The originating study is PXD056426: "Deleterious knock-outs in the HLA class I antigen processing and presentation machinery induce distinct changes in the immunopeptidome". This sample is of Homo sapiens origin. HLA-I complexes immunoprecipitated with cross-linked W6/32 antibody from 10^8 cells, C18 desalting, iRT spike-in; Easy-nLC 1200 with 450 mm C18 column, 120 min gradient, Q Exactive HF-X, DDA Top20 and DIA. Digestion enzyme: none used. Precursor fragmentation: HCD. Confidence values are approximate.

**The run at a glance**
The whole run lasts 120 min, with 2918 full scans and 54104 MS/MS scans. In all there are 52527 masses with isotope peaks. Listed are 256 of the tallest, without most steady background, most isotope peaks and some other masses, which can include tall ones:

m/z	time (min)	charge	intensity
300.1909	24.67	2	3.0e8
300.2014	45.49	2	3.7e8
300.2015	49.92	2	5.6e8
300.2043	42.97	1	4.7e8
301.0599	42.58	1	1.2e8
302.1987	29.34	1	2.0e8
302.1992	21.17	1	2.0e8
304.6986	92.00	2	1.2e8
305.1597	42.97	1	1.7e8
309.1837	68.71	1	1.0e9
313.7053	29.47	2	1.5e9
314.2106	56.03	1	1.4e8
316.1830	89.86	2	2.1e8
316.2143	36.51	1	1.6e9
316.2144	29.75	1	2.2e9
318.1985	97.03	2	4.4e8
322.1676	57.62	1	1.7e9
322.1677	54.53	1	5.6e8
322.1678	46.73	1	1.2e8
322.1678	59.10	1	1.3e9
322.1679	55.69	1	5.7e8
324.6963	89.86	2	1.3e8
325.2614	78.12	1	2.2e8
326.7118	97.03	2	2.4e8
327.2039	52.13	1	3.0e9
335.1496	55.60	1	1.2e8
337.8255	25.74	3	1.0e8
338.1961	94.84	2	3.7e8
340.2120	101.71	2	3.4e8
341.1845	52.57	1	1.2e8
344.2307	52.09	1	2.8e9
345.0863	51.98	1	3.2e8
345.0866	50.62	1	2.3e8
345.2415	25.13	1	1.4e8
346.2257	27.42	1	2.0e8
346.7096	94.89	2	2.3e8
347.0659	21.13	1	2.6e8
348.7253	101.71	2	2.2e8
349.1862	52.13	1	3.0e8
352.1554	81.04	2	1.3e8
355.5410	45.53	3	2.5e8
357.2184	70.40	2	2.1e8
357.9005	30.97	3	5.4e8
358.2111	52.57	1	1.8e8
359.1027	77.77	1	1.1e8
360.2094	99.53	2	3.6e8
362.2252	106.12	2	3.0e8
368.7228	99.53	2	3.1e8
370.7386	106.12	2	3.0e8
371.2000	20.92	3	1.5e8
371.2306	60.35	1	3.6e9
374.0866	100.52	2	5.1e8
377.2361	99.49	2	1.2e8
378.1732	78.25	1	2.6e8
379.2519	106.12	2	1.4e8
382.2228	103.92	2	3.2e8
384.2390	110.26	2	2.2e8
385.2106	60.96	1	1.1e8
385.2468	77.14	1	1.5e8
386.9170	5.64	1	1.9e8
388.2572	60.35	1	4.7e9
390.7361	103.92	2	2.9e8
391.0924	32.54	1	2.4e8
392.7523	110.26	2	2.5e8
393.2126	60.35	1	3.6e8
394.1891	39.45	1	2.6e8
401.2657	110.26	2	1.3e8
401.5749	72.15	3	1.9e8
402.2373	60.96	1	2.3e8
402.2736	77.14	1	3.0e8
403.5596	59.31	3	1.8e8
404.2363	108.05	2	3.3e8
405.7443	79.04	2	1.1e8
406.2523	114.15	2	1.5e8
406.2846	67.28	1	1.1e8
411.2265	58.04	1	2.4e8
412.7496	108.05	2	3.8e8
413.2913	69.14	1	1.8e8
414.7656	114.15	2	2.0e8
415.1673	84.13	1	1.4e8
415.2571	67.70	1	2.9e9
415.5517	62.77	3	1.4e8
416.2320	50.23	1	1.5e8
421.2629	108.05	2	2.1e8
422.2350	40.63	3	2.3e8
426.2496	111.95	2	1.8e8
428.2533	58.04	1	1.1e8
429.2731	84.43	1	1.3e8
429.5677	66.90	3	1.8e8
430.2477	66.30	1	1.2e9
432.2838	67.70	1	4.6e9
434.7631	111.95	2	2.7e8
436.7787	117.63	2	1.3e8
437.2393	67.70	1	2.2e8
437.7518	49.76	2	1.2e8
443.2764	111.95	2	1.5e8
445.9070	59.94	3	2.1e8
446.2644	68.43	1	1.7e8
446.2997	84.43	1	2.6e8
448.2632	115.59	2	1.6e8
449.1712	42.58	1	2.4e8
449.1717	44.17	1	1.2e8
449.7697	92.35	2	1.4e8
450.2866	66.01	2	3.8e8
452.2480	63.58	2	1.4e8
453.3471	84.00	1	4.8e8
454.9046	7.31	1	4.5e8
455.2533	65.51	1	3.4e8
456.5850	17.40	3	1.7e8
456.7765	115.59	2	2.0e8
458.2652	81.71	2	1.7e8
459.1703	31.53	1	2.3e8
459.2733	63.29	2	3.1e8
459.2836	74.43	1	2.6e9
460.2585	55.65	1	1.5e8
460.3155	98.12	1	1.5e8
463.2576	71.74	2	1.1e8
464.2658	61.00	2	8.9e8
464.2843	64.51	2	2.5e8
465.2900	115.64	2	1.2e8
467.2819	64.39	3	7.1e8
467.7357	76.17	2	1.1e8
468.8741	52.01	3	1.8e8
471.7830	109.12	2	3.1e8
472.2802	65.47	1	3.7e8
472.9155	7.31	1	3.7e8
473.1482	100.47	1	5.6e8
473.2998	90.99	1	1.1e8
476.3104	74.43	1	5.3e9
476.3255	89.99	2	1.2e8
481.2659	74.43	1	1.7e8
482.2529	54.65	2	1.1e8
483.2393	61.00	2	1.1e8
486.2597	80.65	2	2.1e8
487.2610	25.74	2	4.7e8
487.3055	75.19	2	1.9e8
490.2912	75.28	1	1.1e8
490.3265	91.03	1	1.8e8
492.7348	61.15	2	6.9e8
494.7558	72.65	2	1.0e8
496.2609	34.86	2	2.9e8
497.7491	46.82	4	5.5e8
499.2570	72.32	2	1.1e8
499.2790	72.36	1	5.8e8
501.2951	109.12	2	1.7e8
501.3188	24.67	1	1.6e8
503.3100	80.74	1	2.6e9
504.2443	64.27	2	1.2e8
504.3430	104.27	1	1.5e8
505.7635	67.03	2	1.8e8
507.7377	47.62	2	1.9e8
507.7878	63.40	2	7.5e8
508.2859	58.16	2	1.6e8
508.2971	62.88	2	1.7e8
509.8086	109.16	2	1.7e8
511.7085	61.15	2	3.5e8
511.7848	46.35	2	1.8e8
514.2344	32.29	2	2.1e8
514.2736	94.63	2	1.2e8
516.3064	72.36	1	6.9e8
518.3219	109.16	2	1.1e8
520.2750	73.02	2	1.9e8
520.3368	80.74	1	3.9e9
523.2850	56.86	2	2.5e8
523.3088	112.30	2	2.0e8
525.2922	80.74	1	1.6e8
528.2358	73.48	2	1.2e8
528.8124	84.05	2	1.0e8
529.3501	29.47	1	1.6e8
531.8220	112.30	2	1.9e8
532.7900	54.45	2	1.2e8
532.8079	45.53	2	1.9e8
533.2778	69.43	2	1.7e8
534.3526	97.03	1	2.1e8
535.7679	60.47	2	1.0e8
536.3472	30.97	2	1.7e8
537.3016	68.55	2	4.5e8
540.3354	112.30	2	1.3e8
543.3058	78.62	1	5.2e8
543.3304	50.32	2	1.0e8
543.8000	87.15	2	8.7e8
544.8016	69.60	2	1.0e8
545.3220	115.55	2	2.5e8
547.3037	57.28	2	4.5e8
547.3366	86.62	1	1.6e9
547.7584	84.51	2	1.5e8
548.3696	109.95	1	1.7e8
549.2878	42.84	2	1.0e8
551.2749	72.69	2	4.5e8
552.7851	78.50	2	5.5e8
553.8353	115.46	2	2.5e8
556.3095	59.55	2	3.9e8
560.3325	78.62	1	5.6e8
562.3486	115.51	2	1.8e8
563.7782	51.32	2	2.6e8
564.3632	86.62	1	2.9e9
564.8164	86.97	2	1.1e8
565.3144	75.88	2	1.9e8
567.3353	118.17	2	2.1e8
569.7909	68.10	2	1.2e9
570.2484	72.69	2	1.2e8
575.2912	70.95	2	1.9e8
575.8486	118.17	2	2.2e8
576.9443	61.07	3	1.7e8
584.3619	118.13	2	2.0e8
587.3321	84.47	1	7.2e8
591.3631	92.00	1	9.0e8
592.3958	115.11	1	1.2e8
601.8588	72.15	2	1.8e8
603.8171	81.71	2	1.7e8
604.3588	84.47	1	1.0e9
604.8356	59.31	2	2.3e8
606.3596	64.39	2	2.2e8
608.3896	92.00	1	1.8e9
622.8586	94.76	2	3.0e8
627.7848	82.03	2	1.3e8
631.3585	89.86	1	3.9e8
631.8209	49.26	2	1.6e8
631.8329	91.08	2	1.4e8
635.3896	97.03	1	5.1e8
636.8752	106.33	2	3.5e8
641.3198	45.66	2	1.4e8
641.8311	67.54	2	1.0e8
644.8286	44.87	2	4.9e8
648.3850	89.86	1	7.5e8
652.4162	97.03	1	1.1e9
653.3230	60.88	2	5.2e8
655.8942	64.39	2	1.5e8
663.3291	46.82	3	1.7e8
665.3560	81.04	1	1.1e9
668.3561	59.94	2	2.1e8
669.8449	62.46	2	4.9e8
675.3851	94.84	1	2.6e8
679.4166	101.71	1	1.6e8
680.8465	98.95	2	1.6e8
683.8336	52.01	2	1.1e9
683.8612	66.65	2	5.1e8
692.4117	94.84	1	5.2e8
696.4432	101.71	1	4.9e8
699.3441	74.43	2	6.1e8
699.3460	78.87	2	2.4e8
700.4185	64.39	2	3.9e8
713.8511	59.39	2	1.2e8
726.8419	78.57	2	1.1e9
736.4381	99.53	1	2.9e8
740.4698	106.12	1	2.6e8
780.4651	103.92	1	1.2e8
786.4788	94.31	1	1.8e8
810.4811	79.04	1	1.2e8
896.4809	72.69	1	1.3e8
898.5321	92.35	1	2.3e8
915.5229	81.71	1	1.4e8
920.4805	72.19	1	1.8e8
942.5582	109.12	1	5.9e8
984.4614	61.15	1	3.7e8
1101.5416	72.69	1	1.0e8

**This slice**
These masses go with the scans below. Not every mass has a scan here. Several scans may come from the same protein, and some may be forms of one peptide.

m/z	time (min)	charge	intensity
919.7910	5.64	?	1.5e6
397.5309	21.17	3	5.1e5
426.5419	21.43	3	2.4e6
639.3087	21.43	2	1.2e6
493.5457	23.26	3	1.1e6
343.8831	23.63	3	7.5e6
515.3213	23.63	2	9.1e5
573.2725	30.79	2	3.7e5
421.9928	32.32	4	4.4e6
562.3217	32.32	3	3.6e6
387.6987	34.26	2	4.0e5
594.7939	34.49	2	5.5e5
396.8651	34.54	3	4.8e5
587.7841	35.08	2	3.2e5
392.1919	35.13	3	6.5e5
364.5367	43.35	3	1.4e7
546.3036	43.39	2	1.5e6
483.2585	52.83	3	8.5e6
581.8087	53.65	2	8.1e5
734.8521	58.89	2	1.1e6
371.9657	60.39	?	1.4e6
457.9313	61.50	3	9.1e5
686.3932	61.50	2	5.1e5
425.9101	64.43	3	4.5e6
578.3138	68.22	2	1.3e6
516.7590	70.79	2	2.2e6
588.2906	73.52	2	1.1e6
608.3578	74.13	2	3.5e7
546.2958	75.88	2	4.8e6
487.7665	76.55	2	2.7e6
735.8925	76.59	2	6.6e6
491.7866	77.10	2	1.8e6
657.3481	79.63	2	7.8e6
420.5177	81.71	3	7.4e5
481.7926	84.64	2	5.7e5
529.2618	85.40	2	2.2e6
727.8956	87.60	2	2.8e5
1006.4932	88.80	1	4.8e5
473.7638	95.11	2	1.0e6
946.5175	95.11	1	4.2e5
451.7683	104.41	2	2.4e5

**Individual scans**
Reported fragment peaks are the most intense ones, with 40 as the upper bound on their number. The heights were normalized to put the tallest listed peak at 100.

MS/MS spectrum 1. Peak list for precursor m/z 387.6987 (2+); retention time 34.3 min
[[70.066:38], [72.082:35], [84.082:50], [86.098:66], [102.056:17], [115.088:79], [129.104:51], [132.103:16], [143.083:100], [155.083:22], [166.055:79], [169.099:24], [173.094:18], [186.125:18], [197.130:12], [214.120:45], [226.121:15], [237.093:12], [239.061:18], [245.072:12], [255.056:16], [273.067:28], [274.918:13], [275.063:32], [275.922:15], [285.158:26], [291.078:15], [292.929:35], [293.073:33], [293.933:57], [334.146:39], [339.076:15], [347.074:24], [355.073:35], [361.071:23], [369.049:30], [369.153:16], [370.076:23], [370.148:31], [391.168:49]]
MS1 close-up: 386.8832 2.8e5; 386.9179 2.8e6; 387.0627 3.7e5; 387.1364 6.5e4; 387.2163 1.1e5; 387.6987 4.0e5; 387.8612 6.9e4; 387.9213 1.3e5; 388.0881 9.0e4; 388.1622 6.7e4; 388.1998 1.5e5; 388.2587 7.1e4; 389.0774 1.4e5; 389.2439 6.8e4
Proposed peptide: AAAAVGPAM[+15.9949]
How sure: 99%
Lower-ranked matches: none
Ions assigned:
P immonium: 70.066
V immonium: 72.082
y_1-CH4SO: 102.056
a_2: 115.088
b_2: 143.083
internal-GP: 155.083
y_1: 166.055
internal-PA: 169.099
y_2-CH4SO: 173.094
a_3: 186.125
b_3: 214.120
internal-GPA: 226.121
y_2: 237.093
b_4: 285.158
y_3: 334.146
y_4: 391.168

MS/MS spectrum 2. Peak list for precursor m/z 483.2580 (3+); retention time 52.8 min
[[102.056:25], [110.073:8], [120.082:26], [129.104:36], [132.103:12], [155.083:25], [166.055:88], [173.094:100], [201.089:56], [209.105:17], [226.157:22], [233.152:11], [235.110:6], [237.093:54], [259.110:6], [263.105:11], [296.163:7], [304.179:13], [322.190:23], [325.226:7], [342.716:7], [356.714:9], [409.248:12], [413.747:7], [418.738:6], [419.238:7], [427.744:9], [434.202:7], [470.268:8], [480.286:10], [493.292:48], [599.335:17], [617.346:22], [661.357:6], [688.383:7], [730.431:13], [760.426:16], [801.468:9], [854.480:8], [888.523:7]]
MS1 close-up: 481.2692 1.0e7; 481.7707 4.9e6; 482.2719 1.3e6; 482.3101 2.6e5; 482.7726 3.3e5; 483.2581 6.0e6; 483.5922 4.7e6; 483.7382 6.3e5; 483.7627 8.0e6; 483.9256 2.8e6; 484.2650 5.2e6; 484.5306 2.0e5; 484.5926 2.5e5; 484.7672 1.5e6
Proposed peptide: AEFDPKVKEGNTL
How sure: 99%
Lower-ranked matches: none
Ions assigned:
E immonium: 102.056
F immonium: 120.082
y_1: 132.103
a_2: 173.094
b_2: 201.089
y_2: 233.152
internal-PKV: 325.226
y_9(2+): 493.292
y_6: 661.357
y_7: 760.426
y_8: 888.523

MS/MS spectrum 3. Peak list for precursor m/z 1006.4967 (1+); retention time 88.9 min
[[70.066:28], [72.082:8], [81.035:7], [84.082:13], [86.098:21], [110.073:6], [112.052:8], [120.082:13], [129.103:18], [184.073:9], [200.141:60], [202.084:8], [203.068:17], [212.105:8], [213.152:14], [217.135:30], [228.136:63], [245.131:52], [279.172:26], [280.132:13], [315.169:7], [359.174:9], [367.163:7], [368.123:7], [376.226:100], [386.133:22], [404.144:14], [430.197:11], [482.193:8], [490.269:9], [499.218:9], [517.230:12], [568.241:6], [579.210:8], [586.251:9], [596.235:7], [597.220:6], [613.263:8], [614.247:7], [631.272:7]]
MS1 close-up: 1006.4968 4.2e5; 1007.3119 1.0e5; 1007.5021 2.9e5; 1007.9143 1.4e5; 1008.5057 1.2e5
Proposed peptide: NISDSNPFL
How sure: 99%
Lower-ranked matches: none
Ions assigned:
P immonium: 70.066
L/I immonium: 86.098
F immonium: 120.082
internal-SN-H2O: 184.073
a_2: 200.141
internal-SN: 202.084
internal-SD: 203.068
internal-NP: 212.105
internal-PF-CO: 217.135
b_2: 228.136
internal-PF: 245.131
y_2: 279.172
b_3: 315.169
internal-NPF: 359.174
y_3: 376.226
internal-SDSN: 404.144
b_4: 430.197
y_4: 490.269
b_5-H2O: 499.218
b_5: 517.230
b_6-H2O: 613.263
b_6-NH3: 614.247
b_6: 631.272

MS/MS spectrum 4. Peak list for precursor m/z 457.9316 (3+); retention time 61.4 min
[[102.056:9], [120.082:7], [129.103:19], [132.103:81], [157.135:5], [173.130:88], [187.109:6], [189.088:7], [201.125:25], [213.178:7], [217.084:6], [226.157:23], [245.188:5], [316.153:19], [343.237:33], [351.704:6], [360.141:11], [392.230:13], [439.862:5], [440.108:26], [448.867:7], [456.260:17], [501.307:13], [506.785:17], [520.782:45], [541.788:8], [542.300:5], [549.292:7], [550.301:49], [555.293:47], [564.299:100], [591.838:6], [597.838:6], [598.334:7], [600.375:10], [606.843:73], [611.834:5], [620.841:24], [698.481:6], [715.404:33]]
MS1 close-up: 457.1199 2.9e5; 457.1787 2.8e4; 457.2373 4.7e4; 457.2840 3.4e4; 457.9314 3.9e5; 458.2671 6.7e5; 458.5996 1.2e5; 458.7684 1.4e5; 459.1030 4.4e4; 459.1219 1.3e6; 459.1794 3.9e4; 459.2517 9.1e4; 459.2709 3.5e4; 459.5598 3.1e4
Proposed peptide: RELRVEQESLL
How sure: 99%
Lower-ranked matches: none
Ions assigned:
E immonium: 102.056
y_1: 132.103
y_2: 245.188
b_6(2+): 392.230
b_7(2+): 456.260
b_8(2+): 520.782
b_9-H2O(2+): 555.293
b_9(2+): 564.299
b_10-H2O(2+): 611.834
b_10(2+): 620.841

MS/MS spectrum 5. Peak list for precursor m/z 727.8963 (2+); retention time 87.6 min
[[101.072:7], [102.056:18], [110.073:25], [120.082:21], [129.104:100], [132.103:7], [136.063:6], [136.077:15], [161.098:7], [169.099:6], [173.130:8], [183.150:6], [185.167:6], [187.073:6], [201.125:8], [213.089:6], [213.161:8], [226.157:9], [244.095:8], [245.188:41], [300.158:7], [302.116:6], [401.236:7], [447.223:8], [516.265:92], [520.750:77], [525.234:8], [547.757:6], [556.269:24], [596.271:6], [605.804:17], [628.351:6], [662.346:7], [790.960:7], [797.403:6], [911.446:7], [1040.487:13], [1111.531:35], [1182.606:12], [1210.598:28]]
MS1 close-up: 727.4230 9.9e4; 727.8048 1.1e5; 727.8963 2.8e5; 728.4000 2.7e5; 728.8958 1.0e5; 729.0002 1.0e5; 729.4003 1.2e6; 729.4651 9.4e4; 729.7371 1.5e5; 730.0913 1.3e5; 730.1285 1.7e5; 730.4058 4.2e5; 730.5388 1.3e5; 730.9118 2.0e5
Proposed peptide: RLMDPPSNEAVLL
How sure: 99%
Lower-ranked matches: none
Ions assigned:
E immonium: 102.056
y_1: 132.103
internal-VL-CO: 185.167
internal-DP: 213.089
internal-VL: 213.161
internal-NE: 244.095
y_2: 245.188
internal-EAV: 300.158
b_3: 401.236
b_8-H2O(2+): 447.223
b_4: 516.265
b_9(2+): 520.750
internal-PPSNE: 525.234
b_10-NH3(2+): 547.757
b_10(2+): 556.269
internal-PPSNEA: 596.271
b_11(2+): 605.804
b_12(2+): 662.346
b_7: 797.403
b_8: 911.446
b_9: 1040.487
b_10: 1111.531
a_11: 1182.606
b_11: 1210.598

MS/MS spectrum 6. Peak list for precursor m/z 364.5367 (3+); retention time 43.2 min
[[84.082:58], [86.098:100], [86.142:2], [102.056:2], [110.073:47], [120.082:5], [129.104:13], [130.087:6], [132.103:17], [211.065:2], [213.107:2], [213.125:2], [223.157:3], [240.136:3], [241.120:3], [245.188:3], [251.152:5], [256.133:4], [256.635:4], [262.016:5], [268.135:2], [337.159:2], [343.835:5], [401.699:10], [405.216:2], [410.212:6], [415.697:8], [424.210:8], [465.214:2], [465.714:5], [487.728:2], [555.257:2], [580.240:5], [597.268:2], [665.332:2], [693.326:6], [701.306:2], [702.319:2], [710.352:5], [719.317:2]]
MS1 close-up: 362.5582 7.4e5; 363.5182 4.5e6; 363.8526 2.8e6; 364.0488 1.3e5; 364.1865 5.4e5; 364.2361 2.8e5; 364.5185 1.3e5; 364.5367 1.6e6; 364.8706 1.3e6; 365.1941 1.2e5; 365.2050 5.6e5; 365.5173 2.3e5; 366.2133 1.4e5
Proposed peptide: KESDHIHII
How sure: 99%
Lower-ranked matches: none
Ions assigned:
K-NH3 immonium: 84.082
L/I immonium: 86.098
E immonium: 102.056
H immonium: 110.073
y_1: 132.103
internal-HI-CO: 223.157
b_2-H2O: 240.136
b_2-NH3: 241.120
y_2: 245.188
internal-HI: 251.152
b_7-NH3(2+): 415.697
b_7(2+): 424.210
b_5-NH3: 580.240
b_5: 597.268
b_6-NH3: 693.326
b_6: 710.352

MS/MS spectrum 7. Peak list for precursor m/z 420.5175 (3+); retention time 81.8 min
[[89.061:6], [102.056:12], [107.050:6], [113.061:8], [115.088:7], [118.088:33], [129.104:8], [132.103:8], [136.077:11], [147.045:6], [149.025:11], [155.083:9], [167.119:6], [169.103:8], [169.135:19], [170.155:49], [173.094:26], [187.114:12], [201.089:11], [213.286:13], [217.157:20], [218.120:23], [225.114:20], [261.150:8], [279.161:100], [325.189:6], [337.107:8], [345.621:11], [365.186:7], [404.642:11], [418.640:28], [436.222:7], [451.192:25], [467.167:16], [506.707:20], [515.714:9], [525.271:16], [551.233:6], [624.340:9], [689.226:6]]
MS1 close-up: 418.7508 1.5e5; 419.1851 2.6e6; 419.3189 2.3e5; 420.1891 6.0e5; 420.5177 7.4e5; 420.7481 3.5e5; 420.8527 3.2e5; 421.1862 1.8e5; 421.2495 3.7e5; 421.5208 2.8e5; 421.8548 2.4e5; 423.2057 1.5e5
Proposed peptide: no reliable match

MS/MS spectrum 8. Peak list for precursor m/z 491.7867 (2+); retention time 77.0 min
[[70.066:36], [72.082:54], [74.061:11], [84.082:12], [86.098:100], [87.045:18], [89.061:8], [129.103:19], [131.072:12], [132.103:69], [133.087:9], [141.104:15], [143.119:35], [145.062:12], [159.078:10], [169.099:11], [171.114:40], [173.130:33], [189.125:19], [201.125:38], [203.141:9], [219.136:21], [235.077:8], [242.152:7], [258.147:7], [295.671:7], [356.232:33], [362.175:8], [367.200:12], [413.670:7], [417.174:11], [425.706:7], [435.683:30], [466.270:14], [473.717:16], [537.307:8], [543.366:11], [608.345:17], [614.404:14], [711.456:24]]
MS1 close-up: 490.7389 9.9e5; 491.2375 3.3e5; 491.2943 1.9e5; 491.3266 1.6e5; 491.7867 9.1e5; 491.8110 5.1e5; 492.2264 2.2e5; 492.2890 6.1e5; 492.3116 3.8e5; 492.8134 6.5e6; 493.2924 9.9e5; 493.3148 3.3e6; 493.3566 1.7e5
Proposed peptide: VAAPPTAVGSL
How sure: 99%
Lower-ranked matches: none
Ions assigned:
P immonium: 70.066
V immonium: 72.082
T immonium: 74.061
L/I immonium: 86.098
y_1: 132.103
internal-AP-CO: 141.104
a_2: 143.119
internal-GS: 145.062
internal-AP: 169.099
b_2: 171.114
y_2-H2O: 201.125
y_2: 219.136
b_3: 242.152
y_3-H2O: 258.147
internal-APPT: 367.200
internal-PPTAV: 466.270
b_6: 537.307
b_7: 608.345

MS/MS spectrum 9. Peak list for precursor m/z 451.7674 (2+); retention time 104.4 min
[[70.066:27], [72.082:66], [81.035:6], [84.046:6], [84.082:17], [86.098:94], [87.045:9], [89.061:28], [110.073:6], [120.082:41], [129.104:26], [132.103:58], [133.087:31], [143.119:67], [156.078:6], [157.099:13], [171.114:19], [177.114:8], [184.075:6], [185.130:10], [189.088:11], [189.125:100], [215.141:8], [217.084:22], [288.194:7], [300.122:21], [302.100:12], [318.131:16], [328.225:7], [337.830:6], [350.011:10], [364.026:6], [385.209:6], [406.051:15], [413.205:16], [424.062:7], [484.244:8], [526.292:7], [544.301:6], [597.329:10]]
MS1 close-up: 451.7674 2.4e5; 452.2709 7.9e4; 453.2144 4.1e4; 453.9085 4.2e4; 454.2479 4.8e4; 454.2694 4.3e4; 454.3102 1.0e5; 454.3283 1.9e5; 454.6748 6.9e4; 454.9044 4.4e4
Proposed peptide: SETILAVGL
How sure: 99%
Lower-ranked matches: none
Ions assigned:
V immonium: 72.082
E-H2O immonium: 84.046
L/I immonium: 86.098
internal-VG-CO: 129.104
y_1: 132.103
internal-VG: 157.099
y_2-H2O: 171.114
internal-LA: 185.130
a_2: 189.088
y_2: 189.125
internal-TI: 215.141
b_2: 217.084
y_3: 288.194
b_3-H2O: 300.122
b_3: 318.131
internal-TIL: 328.225
b_4-H2O: 413.205
b_5-H2O: 526.292
b_5: 544.301
b_6-H2O: 597.329

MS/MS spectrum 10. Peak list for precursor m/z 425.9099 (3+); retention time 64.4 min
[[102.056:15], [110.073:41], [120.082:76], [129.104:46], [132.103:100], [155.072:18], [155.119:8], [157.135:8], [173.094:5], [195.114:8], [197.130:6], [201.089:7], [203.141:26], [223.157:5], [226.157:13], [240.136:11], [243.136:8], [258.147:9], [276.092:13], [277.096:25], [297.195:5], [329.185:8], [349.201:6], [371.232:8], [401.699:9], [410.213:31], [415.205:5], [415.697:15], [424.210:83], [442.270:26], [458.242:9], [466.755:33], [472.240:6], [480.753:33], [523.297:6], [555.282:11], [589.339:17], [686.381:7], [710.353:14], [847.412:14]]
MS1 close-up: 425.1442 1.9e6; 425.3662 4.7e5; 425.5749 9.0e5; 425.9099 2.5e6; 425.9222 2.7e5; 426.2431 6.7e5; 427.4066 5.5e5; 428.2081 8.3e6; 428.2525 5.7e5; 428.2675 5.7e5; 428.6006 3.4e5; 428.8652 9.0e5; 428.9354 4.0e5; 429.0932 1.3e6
Against scan 6, the neutral mass is about 184.12 Da heavier. Recurring here: scan 6's b_6, b_7(2+) and y_1.
Proposed peptide: KESDHIHIIAL
How sure: 99%
Lower-ranked matches: none
Ions assigned:
E immonium: 102.056
H immonium: 110.073
y_1: 132.103
b_3(2+): 173.094
y_2: 203.141
b_2-H2O: 240.136
b_2: 258.147
b_7-H2O(2+): 415.205
b_7-NH3(2+): 415.697
b_7(2+): 424.210
b_8-NH3(2+): 472.240
b_8(2+): 480.753
b_6: 710.353
b_7: 847.412

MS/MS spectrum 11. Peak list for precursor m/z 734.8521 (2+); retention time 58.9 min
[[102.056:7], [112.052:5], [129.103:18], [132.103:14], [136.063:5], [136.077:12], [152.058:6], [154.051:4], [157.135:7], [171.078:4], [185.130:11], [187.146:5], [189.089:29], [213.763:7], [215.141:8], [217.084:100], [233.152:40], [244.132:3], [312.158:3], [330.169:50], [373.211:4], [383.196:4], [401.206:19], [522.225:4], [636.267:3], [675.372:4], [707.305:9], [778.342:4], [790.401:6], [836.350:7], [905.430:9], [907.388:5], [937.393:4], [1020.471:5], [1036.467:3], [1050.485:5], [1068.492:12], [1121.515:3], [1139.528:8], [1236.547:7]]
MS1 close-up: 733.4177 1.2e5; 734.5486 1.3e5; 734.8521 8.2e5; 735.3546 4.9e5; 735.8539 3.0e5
Proposed peptide: SELAYDDKNAETL
How sure: 99%
Lower-ranked matches: none
Ions assigned:
E immonium: 102.056
y_1: 132.103
Y immonium: 136.077
internal-LA-CO: 157.135
internal-LA: 185.130
a_2: 189.089
y_2-H2O: 215.141
b_2: 217.084
y_2: 233.152
internal-DK: 244.132
b_3-H2O: 312.158
b_3: 330.169
a_4: 373.211
b_4-H2O: 383.196
b_4: 401.206
internal-YDDK: 522.225
y_6: 675.372
y_7: 790.401
y_8: 905.430
b_9: 1036.467
y_9-H2O: 1050.485
y_9: 1068.492
y_10-H2O: 1121.515
y_10: 1139.528
b_11: 1236.547

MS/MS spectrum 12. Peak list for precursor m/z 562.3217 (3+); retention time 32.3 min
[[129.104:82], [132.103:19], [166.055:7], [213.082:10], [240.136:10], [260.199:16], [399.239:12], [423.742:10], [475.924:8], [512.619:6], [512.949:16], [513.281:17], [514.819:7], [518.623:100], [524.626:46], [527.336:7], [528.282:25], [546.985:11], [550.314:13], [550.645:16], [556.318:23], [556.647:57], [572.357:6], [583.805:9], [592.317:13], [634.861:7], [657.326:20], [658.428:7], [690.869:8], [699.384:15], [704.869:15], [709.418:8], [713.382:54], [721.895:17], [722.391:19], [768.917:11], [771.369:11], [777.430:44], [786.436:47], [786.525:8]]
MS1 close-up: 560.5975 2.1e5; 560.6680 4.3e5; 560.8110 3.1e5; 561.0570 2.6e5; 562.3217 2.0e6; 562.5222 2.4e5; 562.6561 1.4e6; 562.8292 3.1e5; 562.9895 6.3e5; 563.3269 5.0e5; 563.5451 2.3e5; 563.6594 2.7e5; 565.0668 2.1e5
Proposed peptide: REIEENQKRIEKL
How sure: 99%
Lower-ranked matches: none
Ions assigned:
y_1: 132.103
y_2: 260.199
b_3: 399.239
y_8(2+): 514.819
internal-KRIE: 527.336
b_4: 528.282
p-H2O(3+): 556.318
p-NH3(3+): 556.647
b_9-NH3(2+): 583.805
b_9(2+): 592.317
y_10-H2O(2+): 634.861
b_5: 657.326
y_5: 658.428
b_11-NH3(2+): 704.869
b_11(2+): 713.382
b_12-NH3(2+): 768.917
b_6: 771.369
b_12(2+): 777.430
y_6: 786.525

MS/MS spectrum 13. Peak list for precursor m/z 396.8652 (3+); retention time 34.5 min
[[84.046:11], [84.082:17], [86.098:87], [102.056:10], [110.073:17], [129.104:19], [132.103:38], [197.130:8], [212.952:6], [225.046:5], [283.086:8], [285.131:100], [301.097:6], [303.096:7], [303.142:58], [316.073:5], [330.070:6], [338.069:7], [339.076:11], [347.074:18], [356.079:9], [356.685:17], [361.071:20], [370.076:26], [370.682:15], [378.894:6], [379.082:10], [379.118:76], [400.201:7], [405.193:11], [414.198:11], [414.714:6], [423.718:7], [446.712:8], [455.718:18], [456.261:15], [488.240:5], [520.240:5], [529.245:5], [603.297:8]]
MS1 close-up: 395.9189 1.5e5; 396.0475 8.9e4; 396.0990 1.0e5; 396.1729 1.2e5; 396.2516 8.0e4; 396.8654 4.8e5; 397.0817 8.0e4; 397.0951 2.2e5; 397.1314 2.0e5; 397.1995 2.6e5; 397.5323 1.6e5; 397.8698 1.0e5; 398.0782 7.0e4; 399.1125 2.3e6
Proposed peptide: RLADM[+15.9949]HSTEI
How sure: 99%
Lower-ranked matches: none
Ions assigned:
E-H2O immonium: 84.046
L/I immonium: 86.098
E immonium: 102.056
H immonium: 110.073
y_1: 132.103
b_6(2+): 370.682
b_7-H2O(2+): 405.193
b_7(2+): 414.198
b_8-H2O(2+): 455.718
b_4: 456.261
b_9-H2O(2+): 520.240
b_9(2+): 529.245
b_5: 603.297

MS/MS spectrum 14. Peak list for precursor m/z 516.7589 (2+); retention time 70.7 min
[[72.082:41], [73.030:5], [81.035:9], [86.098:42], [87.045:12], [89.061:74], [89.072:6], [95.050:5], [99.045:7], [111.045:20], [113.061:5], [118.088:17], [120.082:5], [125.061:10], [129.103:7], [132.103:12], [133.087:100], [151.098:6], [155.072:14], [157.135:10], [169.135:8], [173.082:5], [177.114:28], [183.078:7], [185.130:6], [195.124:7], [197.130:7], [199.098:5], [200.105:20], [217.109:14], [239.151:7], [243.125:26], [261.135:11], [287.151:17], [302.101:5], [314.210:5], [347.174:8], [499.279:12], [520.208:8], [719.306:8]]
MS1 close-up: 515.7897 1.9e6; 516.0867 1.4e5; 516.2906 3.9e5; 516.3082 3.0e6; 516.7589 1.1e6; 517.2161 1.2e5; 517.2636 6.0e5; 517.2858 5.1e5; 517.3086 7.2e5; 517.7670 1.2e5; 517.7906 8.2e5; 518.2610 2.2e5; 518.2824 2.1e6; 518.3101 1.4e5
Proposed peptide: AQFAGEDPVV
How sure: 90%
Lower-ranked matches: none
Ions assigned:
V immonium: 72.082
y_1: 118.088
F immonium: 120.082
b_2-NH3: 183.078
b_2: 200.105
y_3: 314.210
b_3: 347.174
b_7: 719.306

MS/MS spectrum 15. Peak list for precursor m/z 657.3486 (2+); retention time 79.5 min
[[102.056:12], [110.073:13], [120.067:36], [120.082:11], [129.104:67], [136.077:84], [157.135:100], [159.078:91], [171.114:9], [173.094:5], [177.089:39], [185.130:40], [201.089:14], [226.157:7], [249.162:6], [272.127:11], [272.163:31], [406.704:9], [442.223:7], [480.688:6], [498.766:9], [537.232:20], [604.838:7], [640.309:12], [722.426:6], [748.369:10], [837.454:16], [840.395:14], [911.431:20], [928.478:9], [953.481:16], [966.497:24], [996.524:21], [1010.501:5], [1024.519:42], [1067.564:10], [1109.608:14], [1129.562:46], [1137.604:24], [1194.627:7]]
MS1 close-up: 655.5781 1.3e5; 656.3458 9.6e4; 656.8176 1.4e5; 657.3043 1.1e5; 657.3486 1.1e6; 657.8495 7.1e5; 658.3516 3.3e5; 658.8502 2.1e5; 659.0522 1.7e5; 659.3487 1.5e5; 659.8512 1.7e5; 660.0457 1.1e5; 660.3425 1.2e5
Proposed peptide: ALYEDRYLLGT
How sure: 99%
Lower-ranked matches: none
Ions assigned:
y_1-H2O: 102.056
y_1: 120.067
Y immonium: 136.077
a_2: 157.135
y_2-H2O: 159.078
internal-LG: 171.114
y_2: 177.089
b_2: 185.130
y_3-H2O: 272.163
y_6: 722.426
b_6: 748.369
y_7: 837.454
b_7: 911.431
y_8: 966.497
a_8: 996.524
b_8: 1024.519
a_9: 1109.608
y_9: 1129.562
b_9: 1137.604
b_10: 1194.627

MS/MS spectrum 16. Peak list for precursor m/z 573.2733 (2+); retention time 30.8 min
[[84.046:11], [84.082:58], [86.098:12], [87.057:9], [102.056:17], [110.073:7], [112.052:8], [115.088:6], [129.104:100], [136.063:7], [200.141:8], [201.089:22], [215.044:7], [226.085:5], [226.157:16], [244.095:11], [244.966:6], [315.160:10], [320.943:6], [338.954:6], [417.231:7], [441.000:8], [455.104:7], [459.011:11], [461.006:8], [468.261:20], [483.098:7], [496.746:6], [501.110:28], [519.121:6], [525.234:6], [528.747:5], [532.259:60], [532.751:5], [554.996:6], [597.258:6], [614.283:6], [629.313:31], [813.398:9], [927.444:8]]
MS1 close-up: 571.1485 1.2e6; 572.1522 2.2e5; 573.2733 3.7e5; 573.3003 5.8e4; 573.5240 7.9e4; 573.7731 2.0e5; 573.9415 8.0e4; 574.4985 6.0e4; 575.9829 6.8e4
Proposed peptide: RLM[+15.9949]DPPSNEA
How sure: 99%
Lower-ranked matches: none
Ions assigned:
E-H2O immonium: 84.046
L/I immonium: 86.098
N immonium: 87.057
E immonium: 102.056
y_2-H2O: 201.089
b_5(2+): 315.160
b_3: 417.231
b_4-CH4SO: 468.261
internal-PPSNE: 525.234
b_9(2+): 528.747
b_4: 532.259
y_6-NH3: 597.258
y_6: 614.283
b_5: 629.313
b_7: 813.398
b_8: 927.444

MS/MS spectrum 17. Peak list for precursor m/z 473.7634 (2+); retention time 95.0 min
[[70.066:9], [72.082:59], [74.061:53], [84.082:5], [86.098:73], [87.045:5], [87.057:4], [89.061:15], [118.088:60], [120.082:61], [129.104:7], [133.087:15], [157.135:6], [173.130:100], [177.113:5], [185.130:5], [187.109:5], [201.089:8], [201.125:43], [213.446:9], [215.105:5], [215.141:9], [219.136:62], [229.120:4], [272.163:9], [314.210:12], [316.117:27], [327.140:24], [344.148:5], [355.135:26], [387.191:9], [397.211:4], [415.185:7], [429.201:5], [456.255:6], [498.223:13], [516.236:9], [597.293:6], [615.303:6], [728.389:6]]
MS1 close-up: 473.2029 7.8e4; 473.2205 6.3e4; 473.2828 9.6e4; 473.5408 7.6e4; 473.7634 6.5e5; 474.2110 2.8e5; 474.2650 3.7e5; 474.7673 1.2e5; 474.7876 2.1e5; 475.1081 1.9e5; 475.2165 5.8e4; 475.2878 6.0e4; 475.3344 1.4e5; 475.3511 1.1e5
Proposed peptide: SLAEDVLTV
How sure: 90%
Lower-ranked matches: VTEGEVISL, 10%
Different peptides fit this precursor.
Ions assigned for the first candidate:
V immonium: 72.082
T immonium: 74.061
L/I immonium: 86.098
y_1: 118.088
internal-LA-CO: 157.135
a_2: 173.130
internal-LA: 185.130
internal-DV-CO: 187.109
internal-AE: 201.089
b_2: 201.125
internal-DV: 215.105
internal-LT: 215.141
y_2: 219.136
b_3: 272.163
y_3-H2O: 314.210
internal-AED: 316.117
internal-EDV: 344.148
internal-AEDV: 415.185
internal-LAED: 429.201
b_5-H2O: 498.223
b_5: 516.236
b_6-H2O: 597.293
b_6: 615.303
b_7: 728.389

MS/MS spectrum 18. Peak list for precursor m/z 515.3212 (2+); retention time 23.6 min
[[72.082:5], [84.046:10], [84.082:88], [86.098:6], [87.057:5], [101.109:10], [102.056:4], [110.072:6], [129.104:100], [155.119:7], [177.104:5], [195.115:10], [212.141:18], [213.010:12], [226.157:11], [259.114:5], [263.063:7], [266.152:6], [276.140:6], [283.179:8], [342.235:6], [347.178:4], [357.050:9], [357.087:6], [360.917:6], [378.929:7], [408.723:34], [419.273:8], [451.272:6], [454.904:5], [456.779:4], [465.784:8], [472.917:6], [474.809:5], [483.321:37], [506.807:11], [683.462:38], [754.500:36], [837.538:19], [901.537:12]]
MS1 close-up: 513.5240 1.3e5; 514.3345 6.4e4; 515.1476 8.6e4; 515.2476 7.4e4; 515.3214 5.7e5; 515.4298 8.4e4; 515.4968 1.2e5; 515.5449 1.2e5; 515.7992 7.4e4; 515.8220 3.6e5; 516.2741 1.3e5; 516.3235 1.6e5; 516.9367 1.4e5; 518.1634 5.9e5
Proposed peptide: KM[+15.9949]APALRKV
How sure: 99%
Lower-ranked matches: none
Ions assigned:
V immonium: 72.082
K-NH3 immonium: 84.082
L/I immonium: 86.098
a_1: 101.109
b_2-CH4SO: 212.141
b_2-NH3: 259.114
b_2: 276.140
b_3-CH4SO: 283.179
y_6(2+): 342.235
b_3: 347.178
y_8-CH4SO(2+): 419.273
y_8(2+): 451.272
b_8(2+): 456.779
p-CH4SO(2+): 483.321
p-NH3(2+): 506.807
y_6: 683.462
y_7: 754.500
y_8-CH4SO: 837.538
y_8: 901.537

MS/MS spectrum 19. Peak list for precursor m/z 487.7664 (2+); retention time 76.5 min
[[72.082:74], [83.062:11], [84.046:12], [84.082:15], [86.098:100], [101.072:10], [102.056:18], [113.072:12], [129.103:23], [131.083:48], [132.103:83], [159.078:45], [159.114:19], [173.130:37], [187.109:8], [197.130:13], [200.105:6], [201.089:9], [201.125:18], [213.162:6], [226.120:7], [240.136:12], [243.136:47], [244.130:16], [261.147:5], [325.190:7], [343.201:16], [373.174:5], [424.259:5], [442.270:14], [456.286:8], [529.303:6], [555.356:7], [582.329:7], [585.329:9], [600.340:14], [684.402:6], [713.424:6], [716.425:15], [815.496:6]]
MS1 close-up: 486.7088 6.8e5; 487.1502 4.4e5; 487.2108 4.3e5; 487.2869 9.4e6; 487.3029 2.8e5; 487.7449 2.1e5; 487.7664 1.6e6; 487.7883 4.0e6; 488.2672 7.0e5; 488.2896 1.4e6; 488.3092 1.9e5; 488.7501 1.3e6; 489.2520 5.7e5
Proposed peptide: unidentified

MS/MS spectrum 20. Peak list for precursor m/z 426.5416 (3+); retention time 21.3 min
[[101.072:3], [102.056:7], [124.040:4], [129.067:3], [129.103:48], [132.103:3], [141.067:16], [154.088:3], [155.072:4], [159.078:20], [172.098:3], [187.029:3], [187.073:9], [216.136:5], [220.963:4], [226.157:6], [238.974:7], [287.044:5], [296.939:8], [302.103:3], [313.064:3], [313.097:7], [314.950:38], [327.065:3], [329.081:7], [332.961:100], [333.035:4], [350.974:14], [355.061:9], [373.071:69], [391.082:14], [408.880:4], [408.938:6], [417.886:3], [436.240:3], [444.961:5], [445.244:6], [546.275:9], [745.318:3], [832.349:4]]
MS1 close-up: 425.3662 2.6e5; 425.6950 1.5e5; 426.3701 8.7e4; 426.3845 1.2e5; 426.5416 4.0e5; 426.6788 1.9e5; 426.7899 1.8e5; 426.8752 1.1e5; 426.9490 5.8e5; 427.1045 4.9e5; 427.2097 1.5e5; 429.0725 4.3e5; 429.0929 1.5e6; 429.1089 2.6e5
Proposed peptide: GESDEREQSKL
How sure: 90%
Lower-ranked matches: none
Ions assigned:
Q immonium: 101.072
E immonium: 102.056
y_1: 132.103
a_2: 159.078
b_2: 187.073
y_7-H2O(2+): 436.240
y_7(2+): 445.244
y_9(2+): 546.275

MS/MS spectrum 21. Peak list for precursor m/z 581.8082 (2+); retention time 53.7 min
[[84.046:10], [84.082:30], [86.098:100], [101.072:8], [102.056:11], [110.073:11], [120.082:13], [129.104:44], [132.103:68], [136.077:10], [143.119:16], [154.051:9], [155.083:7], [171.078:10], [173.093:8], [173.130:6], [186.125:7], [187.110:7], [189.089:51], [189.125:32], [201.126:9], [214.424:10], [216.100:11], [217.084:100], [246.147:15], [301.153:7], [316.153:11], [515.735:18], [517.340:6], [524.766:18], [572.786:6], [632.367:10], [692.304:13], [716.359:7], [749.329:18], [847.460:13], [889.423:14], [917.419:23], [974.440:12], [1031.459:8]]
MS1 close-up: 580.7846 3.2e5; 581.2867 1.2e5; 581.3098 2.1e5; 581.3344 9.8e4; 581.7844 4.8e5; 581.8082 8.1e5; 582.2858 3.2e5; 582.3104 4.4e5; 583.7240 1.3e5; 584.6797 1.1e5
Proposed peptide: SEVSQDGKSLL
How sure: 99%
Lower-ranked matches: none
Ions assigned:
E-H2O immonium: 84.046
K-NH3 immonium: 84.082
L/I immonium: 86.098
Q immonium: 101.072
E immonium: 102.056
y_1: 132.103
internal-SL-CO: 173.130
internal-GK: 186.125
internal-VS: 187.110
a_2: 189.089
internal-SL: 201.126
internal-SQ: 216.100
b_2: 217.084
internal-DGK: 301.153
b_3: 316.153
y_5: 517.340
y_6: 632.367
y_8: 847.460

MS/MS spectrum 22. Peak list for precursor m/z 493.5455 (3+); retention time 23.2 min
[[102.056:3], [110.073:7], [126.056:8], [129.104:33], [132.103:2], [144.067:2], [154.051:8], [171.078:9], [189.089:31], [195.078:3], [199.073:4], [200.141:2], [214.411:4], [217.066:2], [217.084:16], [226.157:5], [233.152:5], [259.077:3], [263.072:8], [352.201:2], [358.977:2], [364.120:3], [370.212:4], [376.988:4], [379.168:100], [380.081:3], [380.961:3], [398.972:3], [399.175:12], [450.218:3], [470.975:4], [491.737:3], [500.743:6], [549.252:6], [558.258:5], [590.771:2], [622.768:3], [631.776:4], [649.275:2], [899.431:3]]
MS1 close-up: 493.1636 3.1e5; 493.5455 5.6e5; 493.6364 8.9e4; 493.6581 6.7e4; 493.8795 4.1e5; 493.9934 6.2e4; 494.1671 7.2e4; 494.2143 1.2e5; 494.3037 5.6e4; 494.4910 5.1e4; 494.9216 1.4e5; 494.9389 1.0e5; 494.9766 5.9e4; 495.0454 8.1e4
Proposed peptide: SEM[+15.9949]DTGNDDKHTL
How sure: 99%
Lower-ranked matches: none
Ions assigned:
E immonium: 102.056
H immonium: 110.073
y_1: 132.103
a_2: 189.089
b_2-H2O: 199.073
b_2: 217.084
y_2: 233.152
y_3-H2O: 352.201
b_3: 364.120
y_3: 370.212
y_8(2+): 450.218
y_9-H2O(2+): 491.737
y_9(2+): 500.743
y_10-H2O(2+): 549.252
y_10(2+): 558.258
y_11-H2O(2+): 622.768
y_11(2+): 631.776
y_8: 899.431

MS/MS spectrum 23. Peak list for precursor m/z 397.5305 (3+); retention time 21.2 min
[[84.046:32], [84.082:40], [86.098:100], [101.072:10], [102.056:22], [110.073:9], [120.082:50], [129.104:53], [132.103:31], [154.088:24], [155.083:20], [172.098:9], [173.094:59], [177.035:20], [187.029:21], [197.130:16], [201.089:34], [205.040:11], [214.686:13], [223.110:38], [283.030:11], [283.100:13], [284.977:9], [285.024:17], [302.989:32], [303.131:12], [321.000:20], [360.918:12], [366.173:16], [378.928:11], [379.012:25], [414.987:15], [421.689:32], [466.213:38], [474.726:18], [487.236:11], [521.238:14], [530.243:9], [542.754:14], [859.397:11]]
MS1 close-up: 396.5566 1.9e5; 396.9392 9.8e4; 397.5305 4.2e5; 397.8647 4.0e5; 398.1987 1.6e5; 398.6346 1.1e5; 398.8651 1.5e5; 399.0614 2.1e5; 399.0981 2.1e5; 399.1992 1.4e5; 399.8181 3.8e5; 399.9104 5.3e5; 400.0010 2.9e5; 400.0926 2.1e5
Proposed peptide: no confident match

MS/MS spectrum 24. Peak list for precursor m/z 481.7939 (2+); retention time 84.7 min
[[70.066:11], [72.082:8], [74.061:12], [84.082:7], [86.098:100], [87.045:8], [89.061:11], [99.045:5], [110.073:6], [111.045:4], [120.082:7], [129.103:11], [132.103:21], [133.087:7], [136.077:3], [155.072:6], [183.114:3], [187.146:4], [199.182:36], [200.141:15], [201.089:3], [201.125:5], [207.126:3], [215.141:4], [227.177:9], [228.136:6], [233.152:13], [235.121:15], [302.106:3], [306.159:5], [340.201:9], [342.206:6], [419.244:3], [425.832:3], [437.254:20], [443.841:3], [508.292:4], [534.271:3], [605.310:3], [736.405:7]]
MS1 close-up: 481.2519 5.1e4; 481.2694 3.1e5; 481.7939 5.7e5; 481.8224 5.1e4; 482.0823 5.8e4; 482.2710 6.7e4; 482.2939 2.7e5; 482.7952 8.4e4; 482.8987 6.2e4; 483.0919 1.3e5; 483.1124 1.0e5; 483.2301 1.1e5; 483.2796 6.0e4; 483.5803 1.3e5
Proposed peptide: LLDIAPHAI
How sure: 99%
Lower-ranked matches: none
Ions assigned:
P immonium: 70.066
L/I immonium: 86.098
H immonium: 110.073
y_1: 132.103
a_2: 199.182
internal-PH-CO: 207.126
b_2: 227.177
internal-PH: 235.121
internal-APH: 306.159
y_3: 340.201
b_3: 342.206
y_4-H2O: 419.244
y_4: 437.254
y_5: 508.292
y_7: 736.405

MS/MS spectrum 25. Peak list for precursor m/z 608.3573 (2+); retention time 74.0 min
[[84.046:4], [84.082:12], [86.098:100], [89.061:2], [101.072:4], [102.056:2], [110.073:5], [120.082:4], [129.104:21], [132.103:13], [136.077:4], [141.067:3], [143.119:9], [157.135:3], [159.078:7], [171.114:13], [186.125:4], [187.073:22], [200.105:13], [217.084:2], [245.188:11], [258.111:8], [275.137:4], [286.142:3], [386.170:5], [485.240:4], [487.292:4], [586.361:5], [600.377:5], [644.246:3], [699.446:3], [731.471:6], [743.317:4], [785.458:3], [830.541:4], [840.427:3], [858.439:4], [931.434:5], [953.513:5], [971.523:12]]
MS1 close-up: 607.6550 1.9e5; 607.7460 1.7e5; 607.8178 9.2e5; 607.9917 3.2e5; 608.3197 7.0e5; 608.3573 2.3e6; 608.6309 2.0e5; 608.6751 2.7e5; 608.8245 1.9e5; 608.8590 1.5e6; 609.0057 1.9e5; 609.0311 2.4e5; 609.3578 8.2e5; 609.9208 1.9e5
Proposed peptide: GEAQVGKTSLIL
How sure: 99%
Lower-ranked matches: none
Ions assigned:
E-H2O immonium: 84.046
K-NH3 immonium: 84.082
L/I immonium: 86.098
Q immonium: 101.072
E immonium: 102.056
y_1: 132.103
a_2: 159.078
internal-GK: 186.125
b_2: 187.073
internal-AQ: 200.105
y_2: 245.188
b_3: 258.111
b_4: 386.170
b_5: 485.240
y_7: 731.471
y_8: 830.541
b_9-H2O: 840.427
b_9: 858.439
b_10-H2O: 953.513
b_10: 971.523

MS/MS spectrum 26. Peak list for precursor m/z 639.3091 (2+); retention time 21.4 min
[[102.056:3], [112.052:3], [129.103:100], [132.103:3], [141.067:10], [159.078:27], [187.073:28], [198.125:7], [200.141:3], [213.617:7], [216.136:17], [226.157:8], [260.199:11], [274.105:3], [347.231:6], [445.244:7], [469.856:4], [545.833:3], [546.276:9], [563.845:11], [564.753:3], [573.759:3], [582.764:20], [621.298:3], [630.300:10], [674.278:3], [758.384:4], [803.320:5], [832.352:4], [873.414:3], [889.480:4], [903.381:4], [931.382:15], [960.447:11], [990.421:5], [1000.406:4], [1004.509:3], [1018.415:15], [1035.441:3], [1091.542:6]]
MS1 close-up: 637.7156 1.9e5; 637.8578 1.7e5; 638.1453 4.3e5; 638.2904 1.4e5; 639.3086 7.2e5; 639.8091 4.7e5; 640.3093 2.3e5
Same neutral mass as scan 20, in a different charge state and at about the same time. The peaks in common include that scan's b_2, y_1, y_7(2+) and y_9(2+).
Proposed peptide: GESDEREQSKL
How sure: 99%
Lower-ranked matches: none
Ions assigned:
E immonium: 102.056
y_1: 132.103
a_2: 159.078
b_2: 187.073
internal-SK-H2O: 198.125
internal-SK: 216.136
y_2: 260.199
b_3: 274.105
y_3: 347.231
y_7(2+): 445.244
y_9(2+): 546.276
b_10-H2O(2+): 564.753
b_10(2+): 573.759
p-H2O(2+): 630.300
b_6: 674.278
b_7: 803.320
y_7: 889.480
a_8: 903.381
b_8: 931.382
a_9: 990.421
b_9-H2O: 1000.406
y_8: 1004.509
b_9: 1018.415
y_9: 1091.542

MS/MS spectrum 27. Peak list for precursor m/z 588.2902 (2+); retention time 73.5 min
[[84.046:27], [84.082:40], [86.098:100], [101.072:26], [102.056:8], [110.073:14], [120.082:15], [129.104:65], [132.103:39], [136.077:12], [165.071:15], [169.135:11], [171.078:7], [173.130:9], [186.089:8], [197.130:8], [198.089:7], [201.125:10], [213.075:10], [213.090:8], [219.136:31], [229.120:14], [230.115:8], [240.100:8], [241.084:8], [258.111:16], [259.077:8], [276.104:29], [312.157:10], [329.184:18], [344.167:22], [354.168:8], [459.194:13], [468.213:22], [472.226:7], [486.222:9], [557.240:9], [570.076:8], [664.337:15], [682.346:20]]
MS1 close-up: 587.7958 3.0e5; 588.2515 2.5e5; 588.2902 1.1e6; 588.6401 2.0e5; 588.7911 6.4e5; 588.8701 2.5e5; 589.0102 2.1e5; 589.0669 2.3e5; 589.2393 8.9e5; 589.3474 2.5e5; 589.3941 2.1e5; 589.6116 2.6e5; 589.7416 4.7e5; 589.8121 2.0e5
Proposed peptide: QEIDPVM[+15.9949]QSL
How sure: 99%
Lower-ranked matches: none
Ions assigned:
E-H2O immonium: 84.046
L/I immonium: 86.098
a_1: 101.072
E immonium: 102.056
y_1: 132.103
internal-PV-CO: 169.135
internal-PV: 197.130
y_2-H2O: 201.125
internal-DP: 213.090
y_2: 219.136
internal-ID: 229.120
a_2: 230.115
b_2-H2O: 240.100
b_2-NH3: 241.084
b_2: 258.111
internal-M[+15.9949]Q: 276.104
internal-DPV: 312.157
y_3-H2O: 329.184
internal-PVM[+15.9949]: 344.167
b_3-NH3: 354.168
internal-DPVM[+15.9949]: 459.194
b_4-H2O: 468.213
internal-PVM[+15.9949]Q: 472.226
b_4: 486.222
b_6-H2O: 664.337
b_6: 682.346

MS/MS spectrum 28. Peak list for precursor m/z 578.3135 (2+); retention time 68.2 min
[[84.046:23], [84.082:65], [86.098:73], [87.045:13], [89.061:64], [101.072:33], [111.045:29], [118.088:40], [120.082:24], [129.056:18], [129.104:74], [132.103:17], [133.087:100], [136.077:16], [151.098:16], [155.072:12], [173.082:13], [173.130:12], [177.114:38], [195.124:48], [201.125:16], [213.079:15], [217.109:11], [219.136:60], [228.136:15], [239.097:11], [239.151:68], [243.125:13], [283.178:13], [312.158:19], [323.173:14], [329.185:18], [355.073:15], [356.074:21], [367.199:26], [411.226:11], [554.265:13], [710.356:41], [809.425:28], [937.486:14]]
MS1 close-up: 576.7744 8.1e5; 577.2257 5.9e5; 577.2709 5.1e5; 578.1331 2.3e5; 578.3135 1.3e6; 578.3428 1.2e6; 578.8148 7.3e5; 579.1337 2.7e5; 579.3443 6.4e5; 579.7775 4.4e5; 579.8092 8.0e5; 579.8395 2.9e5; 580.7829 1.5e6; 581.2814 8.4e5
Proposed peptide: KFYDGVVQTV
How sure: 99%
Lower-ranked matches: none
Ions assigned:
Q-NH3 immonium: 84.046
K-NH3 immonium: 84.082
Q immonium: 101.072
y_1: 118.088
F immonium: 120.082
Y immonium: 136.077
y_2-H2O: 201.125
y_2: 219.136
y_3-H2O: 329.185
b_4: 554.265
b_6: 710.356
b_7: 809.425
b_8: 937.486

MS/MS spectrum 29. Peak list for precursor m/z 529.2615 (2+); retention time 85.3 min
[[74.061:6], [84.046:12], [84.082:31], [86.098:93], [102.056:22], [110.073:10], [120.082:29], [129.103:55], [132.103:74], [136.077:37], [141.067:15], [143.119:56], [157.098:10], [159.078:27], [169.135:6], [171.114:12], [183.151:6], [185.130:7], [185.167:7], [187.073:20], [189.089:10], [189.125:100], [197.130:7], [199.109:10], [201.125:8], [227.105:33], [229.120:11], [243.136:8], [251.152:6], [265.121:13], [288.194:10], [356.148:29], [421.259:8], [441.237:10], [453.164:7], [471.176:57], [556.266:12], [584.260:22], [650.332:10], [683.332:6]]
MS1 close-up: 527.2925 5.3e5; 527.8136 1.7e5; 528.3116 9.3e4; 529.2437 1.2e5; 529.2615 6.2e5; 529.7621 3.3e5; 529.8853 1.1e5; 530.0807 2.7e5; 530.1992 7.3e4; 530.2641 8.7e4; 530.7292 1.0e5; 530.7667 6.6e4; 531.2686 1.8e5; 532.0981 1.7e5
Proposed peptide: GEPEEDIVGL
How sure: 90%
Lower-ranked matches: none
Ions assigned:
E-H2O immonium: 84.046
L/I immonium: 86.098
E immonium: 102.056
y_1: 132.103
a_2: 159.078
y_2-H2O: 171.114
b_2: 187.073
y_2: 189.125
y_3: 288.194
internal-EPE: 356.148
internal-PEED: 471.176
internal-PEEDI: 584.260
internal-PEEDIV: 683.332

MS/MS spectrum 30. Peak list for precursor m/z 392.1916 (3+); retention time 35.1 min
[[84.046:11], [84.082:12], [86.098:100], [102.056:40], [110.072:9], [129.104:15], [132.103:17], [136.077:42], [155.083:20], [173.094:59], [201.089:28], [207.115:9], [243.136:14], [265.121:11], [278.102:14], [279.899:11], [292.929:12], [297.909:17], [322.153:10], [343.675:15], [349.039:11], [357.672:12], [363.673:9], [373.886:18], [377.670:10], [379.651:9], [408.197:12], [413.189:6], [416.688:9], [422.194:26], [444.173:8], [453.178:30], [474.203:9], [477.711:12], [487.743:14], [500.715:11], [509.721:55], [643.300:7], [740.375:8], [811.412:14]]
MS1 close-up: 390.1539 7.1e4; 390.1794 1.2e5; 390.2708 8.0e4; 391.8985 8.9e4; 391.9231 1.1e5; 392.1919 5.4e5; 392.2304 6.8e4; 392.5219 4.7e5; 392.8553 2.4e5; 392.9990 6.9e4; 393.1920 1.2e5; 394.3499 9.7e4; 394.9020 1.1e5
Proposed peptide: AEYADRHAEL
How sure: 99%
Lower-ranked matches: none
Ions assigned:
E-H2O immonium: 84.046
L/I immonium: 86.098
E immonium: 102.056
H immonium: 110.072
y_1: 132.103
Y immonium: 136.077
a_2: 173.094
b_2: 201.089
y_2-H2O: 243.136
b_7-H2O(2+): 413.189
b_7(2+): 422.194
y_8(2+): 487.743
y_6: 740.375
y_7: 811.412

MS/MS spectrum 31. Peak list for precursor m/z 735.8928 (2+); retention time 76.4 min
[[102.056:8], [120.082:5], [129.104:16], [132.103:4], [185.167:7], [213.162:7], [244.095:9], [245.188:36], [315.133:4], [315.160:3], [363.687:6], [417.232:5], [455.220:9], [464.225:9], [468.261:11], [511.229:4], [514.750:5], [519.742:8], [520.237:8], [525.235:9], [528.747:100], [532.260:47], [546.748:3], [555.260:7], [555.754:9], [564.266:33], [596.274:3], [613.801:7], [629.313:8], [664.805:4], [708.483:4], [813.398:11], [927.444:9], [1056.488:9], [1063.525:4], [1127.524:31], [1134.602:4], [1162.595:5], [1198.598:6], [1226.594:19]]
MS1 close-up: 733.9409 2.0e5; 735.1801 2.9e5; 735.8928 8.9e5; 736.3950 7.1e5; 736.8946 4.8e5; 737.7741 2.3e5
Against scan 5, this peptide measures about 15.99 Da heavier. The peaks in common include that scan's y_1 and y_2. Moved by the same mass: that scan's b_3 to 417.232, b_4 to 532.260, b_7 to 813.398, b_8 to 927.444, b_9 to 1056.488.
Proposed peptide: RLM[+15.9949]DPPSNEAVLL
How sure: 99%
Lower-ranked matches: none
Ions assigned:
E immonium: 102.056
y_1: 132.103
internal-VL-CO: 185.167
internal-VL: 213.162
internal-NE: 244.095
y_2: 245.188
internal-NEA: 315.133
b_6(2+): 363.687
b_3: 417.232
b_8-H2O(2+): 455.220
b_8(2+): 464.225
b_4-CH4SO: 468.261
b_9-H2O(2+): 519.742
b_9-NH3(2+): 520.237
internal-PPSNE: 525.235
b_9(2+): 528.747
b_4: 532.260
b_10-H2O(2+): 555.260
b_10-NH3(2+): 555.754
b_10(2+): 564.266
internal-PPSNEA: 596.274
b_11(2+): 613.801
b_5: 629.313
b_7: 813.398
b_8: 927.444
b_9: 1056.488
b_10-CH4SO: 1063.525
b_10: 1127.524
b_11-CH4SO: 1162.595
a_11: 1198.598
b_11: 1226.594

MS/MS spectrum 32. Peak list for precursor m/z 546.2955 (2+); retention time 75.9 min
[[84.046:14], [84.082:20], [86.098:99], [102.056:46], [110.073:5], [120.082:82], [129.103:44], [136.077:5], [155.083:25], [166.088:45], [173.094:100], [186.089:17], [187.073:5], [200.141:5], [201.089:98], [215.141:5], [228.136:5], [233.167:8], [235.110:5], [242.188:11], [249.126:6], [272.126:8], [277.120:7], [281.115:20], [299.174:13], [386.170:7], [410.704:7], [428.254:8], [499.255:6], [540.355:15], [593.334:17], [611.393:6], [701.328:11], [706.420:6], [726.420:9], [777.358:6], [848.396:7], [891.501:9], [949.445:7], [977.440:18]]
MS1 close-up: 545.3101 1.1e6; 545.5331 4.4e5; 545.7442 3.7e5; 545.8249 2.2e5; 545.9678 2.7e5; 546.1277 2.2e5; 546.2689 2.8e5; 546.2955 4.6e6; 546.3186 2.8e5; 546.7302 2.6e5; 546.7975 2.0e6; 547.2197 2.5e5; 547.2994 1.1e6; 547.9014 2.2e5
Proposed peptide: AEANIKIADF
How sure: 99%
Lower-ranked matches: none
Ions assigned:
E-H2O immonium: 84.046
K-NH3 immonium: 84.082
L/I immonium: 86.098
E immonium: 102.056
F immonium: 120.082
y_1: 166.088
a_2: 173.094
internal-AN: 186.089
internal-AD: 187.073
internal-NI-CO: 200.141
b_2: 201.089
internal-NI: 228.136
internal-IK: 242.188
b_3: 272.126
y_2: 281.115
internal-ANI: 299.174
b_4: 386.170
internal-KIAD: 428.254
b_5: 499.255
y_5: 593.334
y_6: 706.420
y_8: 891.501

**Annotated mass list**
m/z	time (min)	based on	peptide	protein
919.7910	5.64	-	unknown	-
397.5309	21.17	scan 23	unknown	-
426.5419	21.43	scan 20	GESDEREQSKL	MTA3
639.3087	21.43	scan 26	GESDEREQSKL	MTA3
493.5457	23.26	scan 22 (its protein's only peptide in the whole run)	SEM[+15.9949]DTGNDDKHTL	TRPC4AP (rests on one peptide)
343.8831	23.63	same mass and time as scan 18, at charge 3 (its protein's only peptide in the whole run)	KM[+15.9949]APALRKV	NDUFS7 (rests on one peptide)
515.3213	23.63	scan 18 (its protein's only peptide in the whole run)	KM[+15.9949]APALRKV	NDUFS7 (rests on one peptide)
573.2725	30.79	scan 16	RLM[+15.9949]DPPSNEA	DHX36
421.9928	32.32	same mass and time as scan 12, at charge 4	REIEENQKRIEKL	SMC1A
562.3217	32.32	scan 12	REIEENQKRIEKL	SMC1A
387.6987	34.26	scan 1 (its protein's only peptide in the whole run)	AAAAVGPAM[+15.9949]	ASCC2 (rests on one peptide)
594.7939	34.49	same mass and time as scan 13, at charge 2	RLADM[+15.9949]HSTEI	NUP155
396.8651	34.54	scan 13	RLADM[+15.9949]HSTEI	NUP155
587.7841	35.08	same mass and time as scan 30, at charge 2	AEYADRHAEL	MTA3
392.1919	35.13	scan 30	AEYADRHAEL	MTA3
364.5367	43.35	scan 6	KESDHIHII	OTUB1
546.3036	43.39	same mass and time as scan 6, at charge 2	KESDHIHII	OTUB1
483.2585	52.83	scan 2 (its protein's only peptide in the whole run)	AEFDPKVKEGNTL	HLX (rests on one peptide)
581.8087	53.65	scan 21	SEVSQDGKSLL	TRIO
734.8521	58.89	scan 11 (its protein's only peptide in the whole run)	SELAYDDKNAETL	SALL3 (rests on one peptide)
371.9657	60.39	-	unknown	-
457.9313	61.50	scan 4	RELRVEQESLL	ATXN10
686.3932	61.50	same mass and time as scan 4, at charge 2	RELRVEQESLL	ATXN10
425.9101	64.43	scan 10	KESDHIHIIAL	OTUB1
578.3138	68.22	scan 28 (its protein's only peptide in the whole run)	KFYDGVVQTV	PHF20 (rests on one peptide)
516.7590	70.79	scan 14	AQFAGEDPVV	HERC2
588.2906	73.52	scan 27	QEIDPVM[+15.9949]QSL	EP300 (or a close relative)
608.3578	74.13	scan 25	GEAQVGKTSLIL	RHOT2
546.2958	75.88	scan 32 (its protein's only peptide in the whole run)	AEANIKIADF	MARK4 (rests on one peptide)
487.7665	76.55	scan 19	unknown	-
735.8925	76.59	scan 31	RLM[+15.9949]DPPSNEAVLL	DHX36
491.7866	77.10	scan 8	VAAPPTAVGSL	MAZ
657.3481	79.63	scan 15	ALYEDRYLLGT	ASS1
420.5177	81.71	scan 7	unknown	-
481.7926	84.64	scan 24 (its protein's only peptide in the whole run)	LLDIAPHAI	DLG5 (rests on one peptide)
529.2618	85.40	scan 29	GEPEEDIVGL	NUP155
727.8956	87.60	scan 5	RLMDPPSNEAVLL	DHX36
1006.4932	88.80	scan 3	NISDSNPFL	ATXN10
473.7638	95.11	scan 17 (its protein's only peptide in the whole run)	SLAEDVLTV	SNTA1 (rests on one peptide)
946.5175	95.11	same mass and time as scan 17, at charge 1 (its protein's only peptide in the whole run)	SLAEDVLTV	SNTA1 (rests on one peptide)
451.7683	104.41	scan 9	SETILAVGL	NUP155

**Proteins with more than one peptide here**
- Scans 3 and 4: 2 peptides of Ataxin-10 (ATXN10, Q9UBB4). These scans cover residues 119-129 and 406-414 of its 475 residues.
- Scans 5, 16 and 31: 2 peptides of ATP-dependent DNA/RNA helicase DHX36 (DHX36, Q9H2U1). These scans cover residues 657-669 of its 1008 residues.
- Scans 6 and 10: 2 peptides of Ubiquitin thioesterase OTUB1 (OTUB1, Q96FW1). These scans cover residues 213-223 of its 271 residues.
- Scans 9, 13 and 29: 3 peptides of Nuclear pore complex protein Nup155 (NUP155, O75694). These scans cover residues 141-149, 953-962 and 1100-1109 of its 1391 residues.
- Scans 20, 26 and 30: 2 peptides of Metastasis-associated protein MTA3 (MTA3, Q9BTC8). These scans cover residues 167-177 and 507-516 of its 594 residues.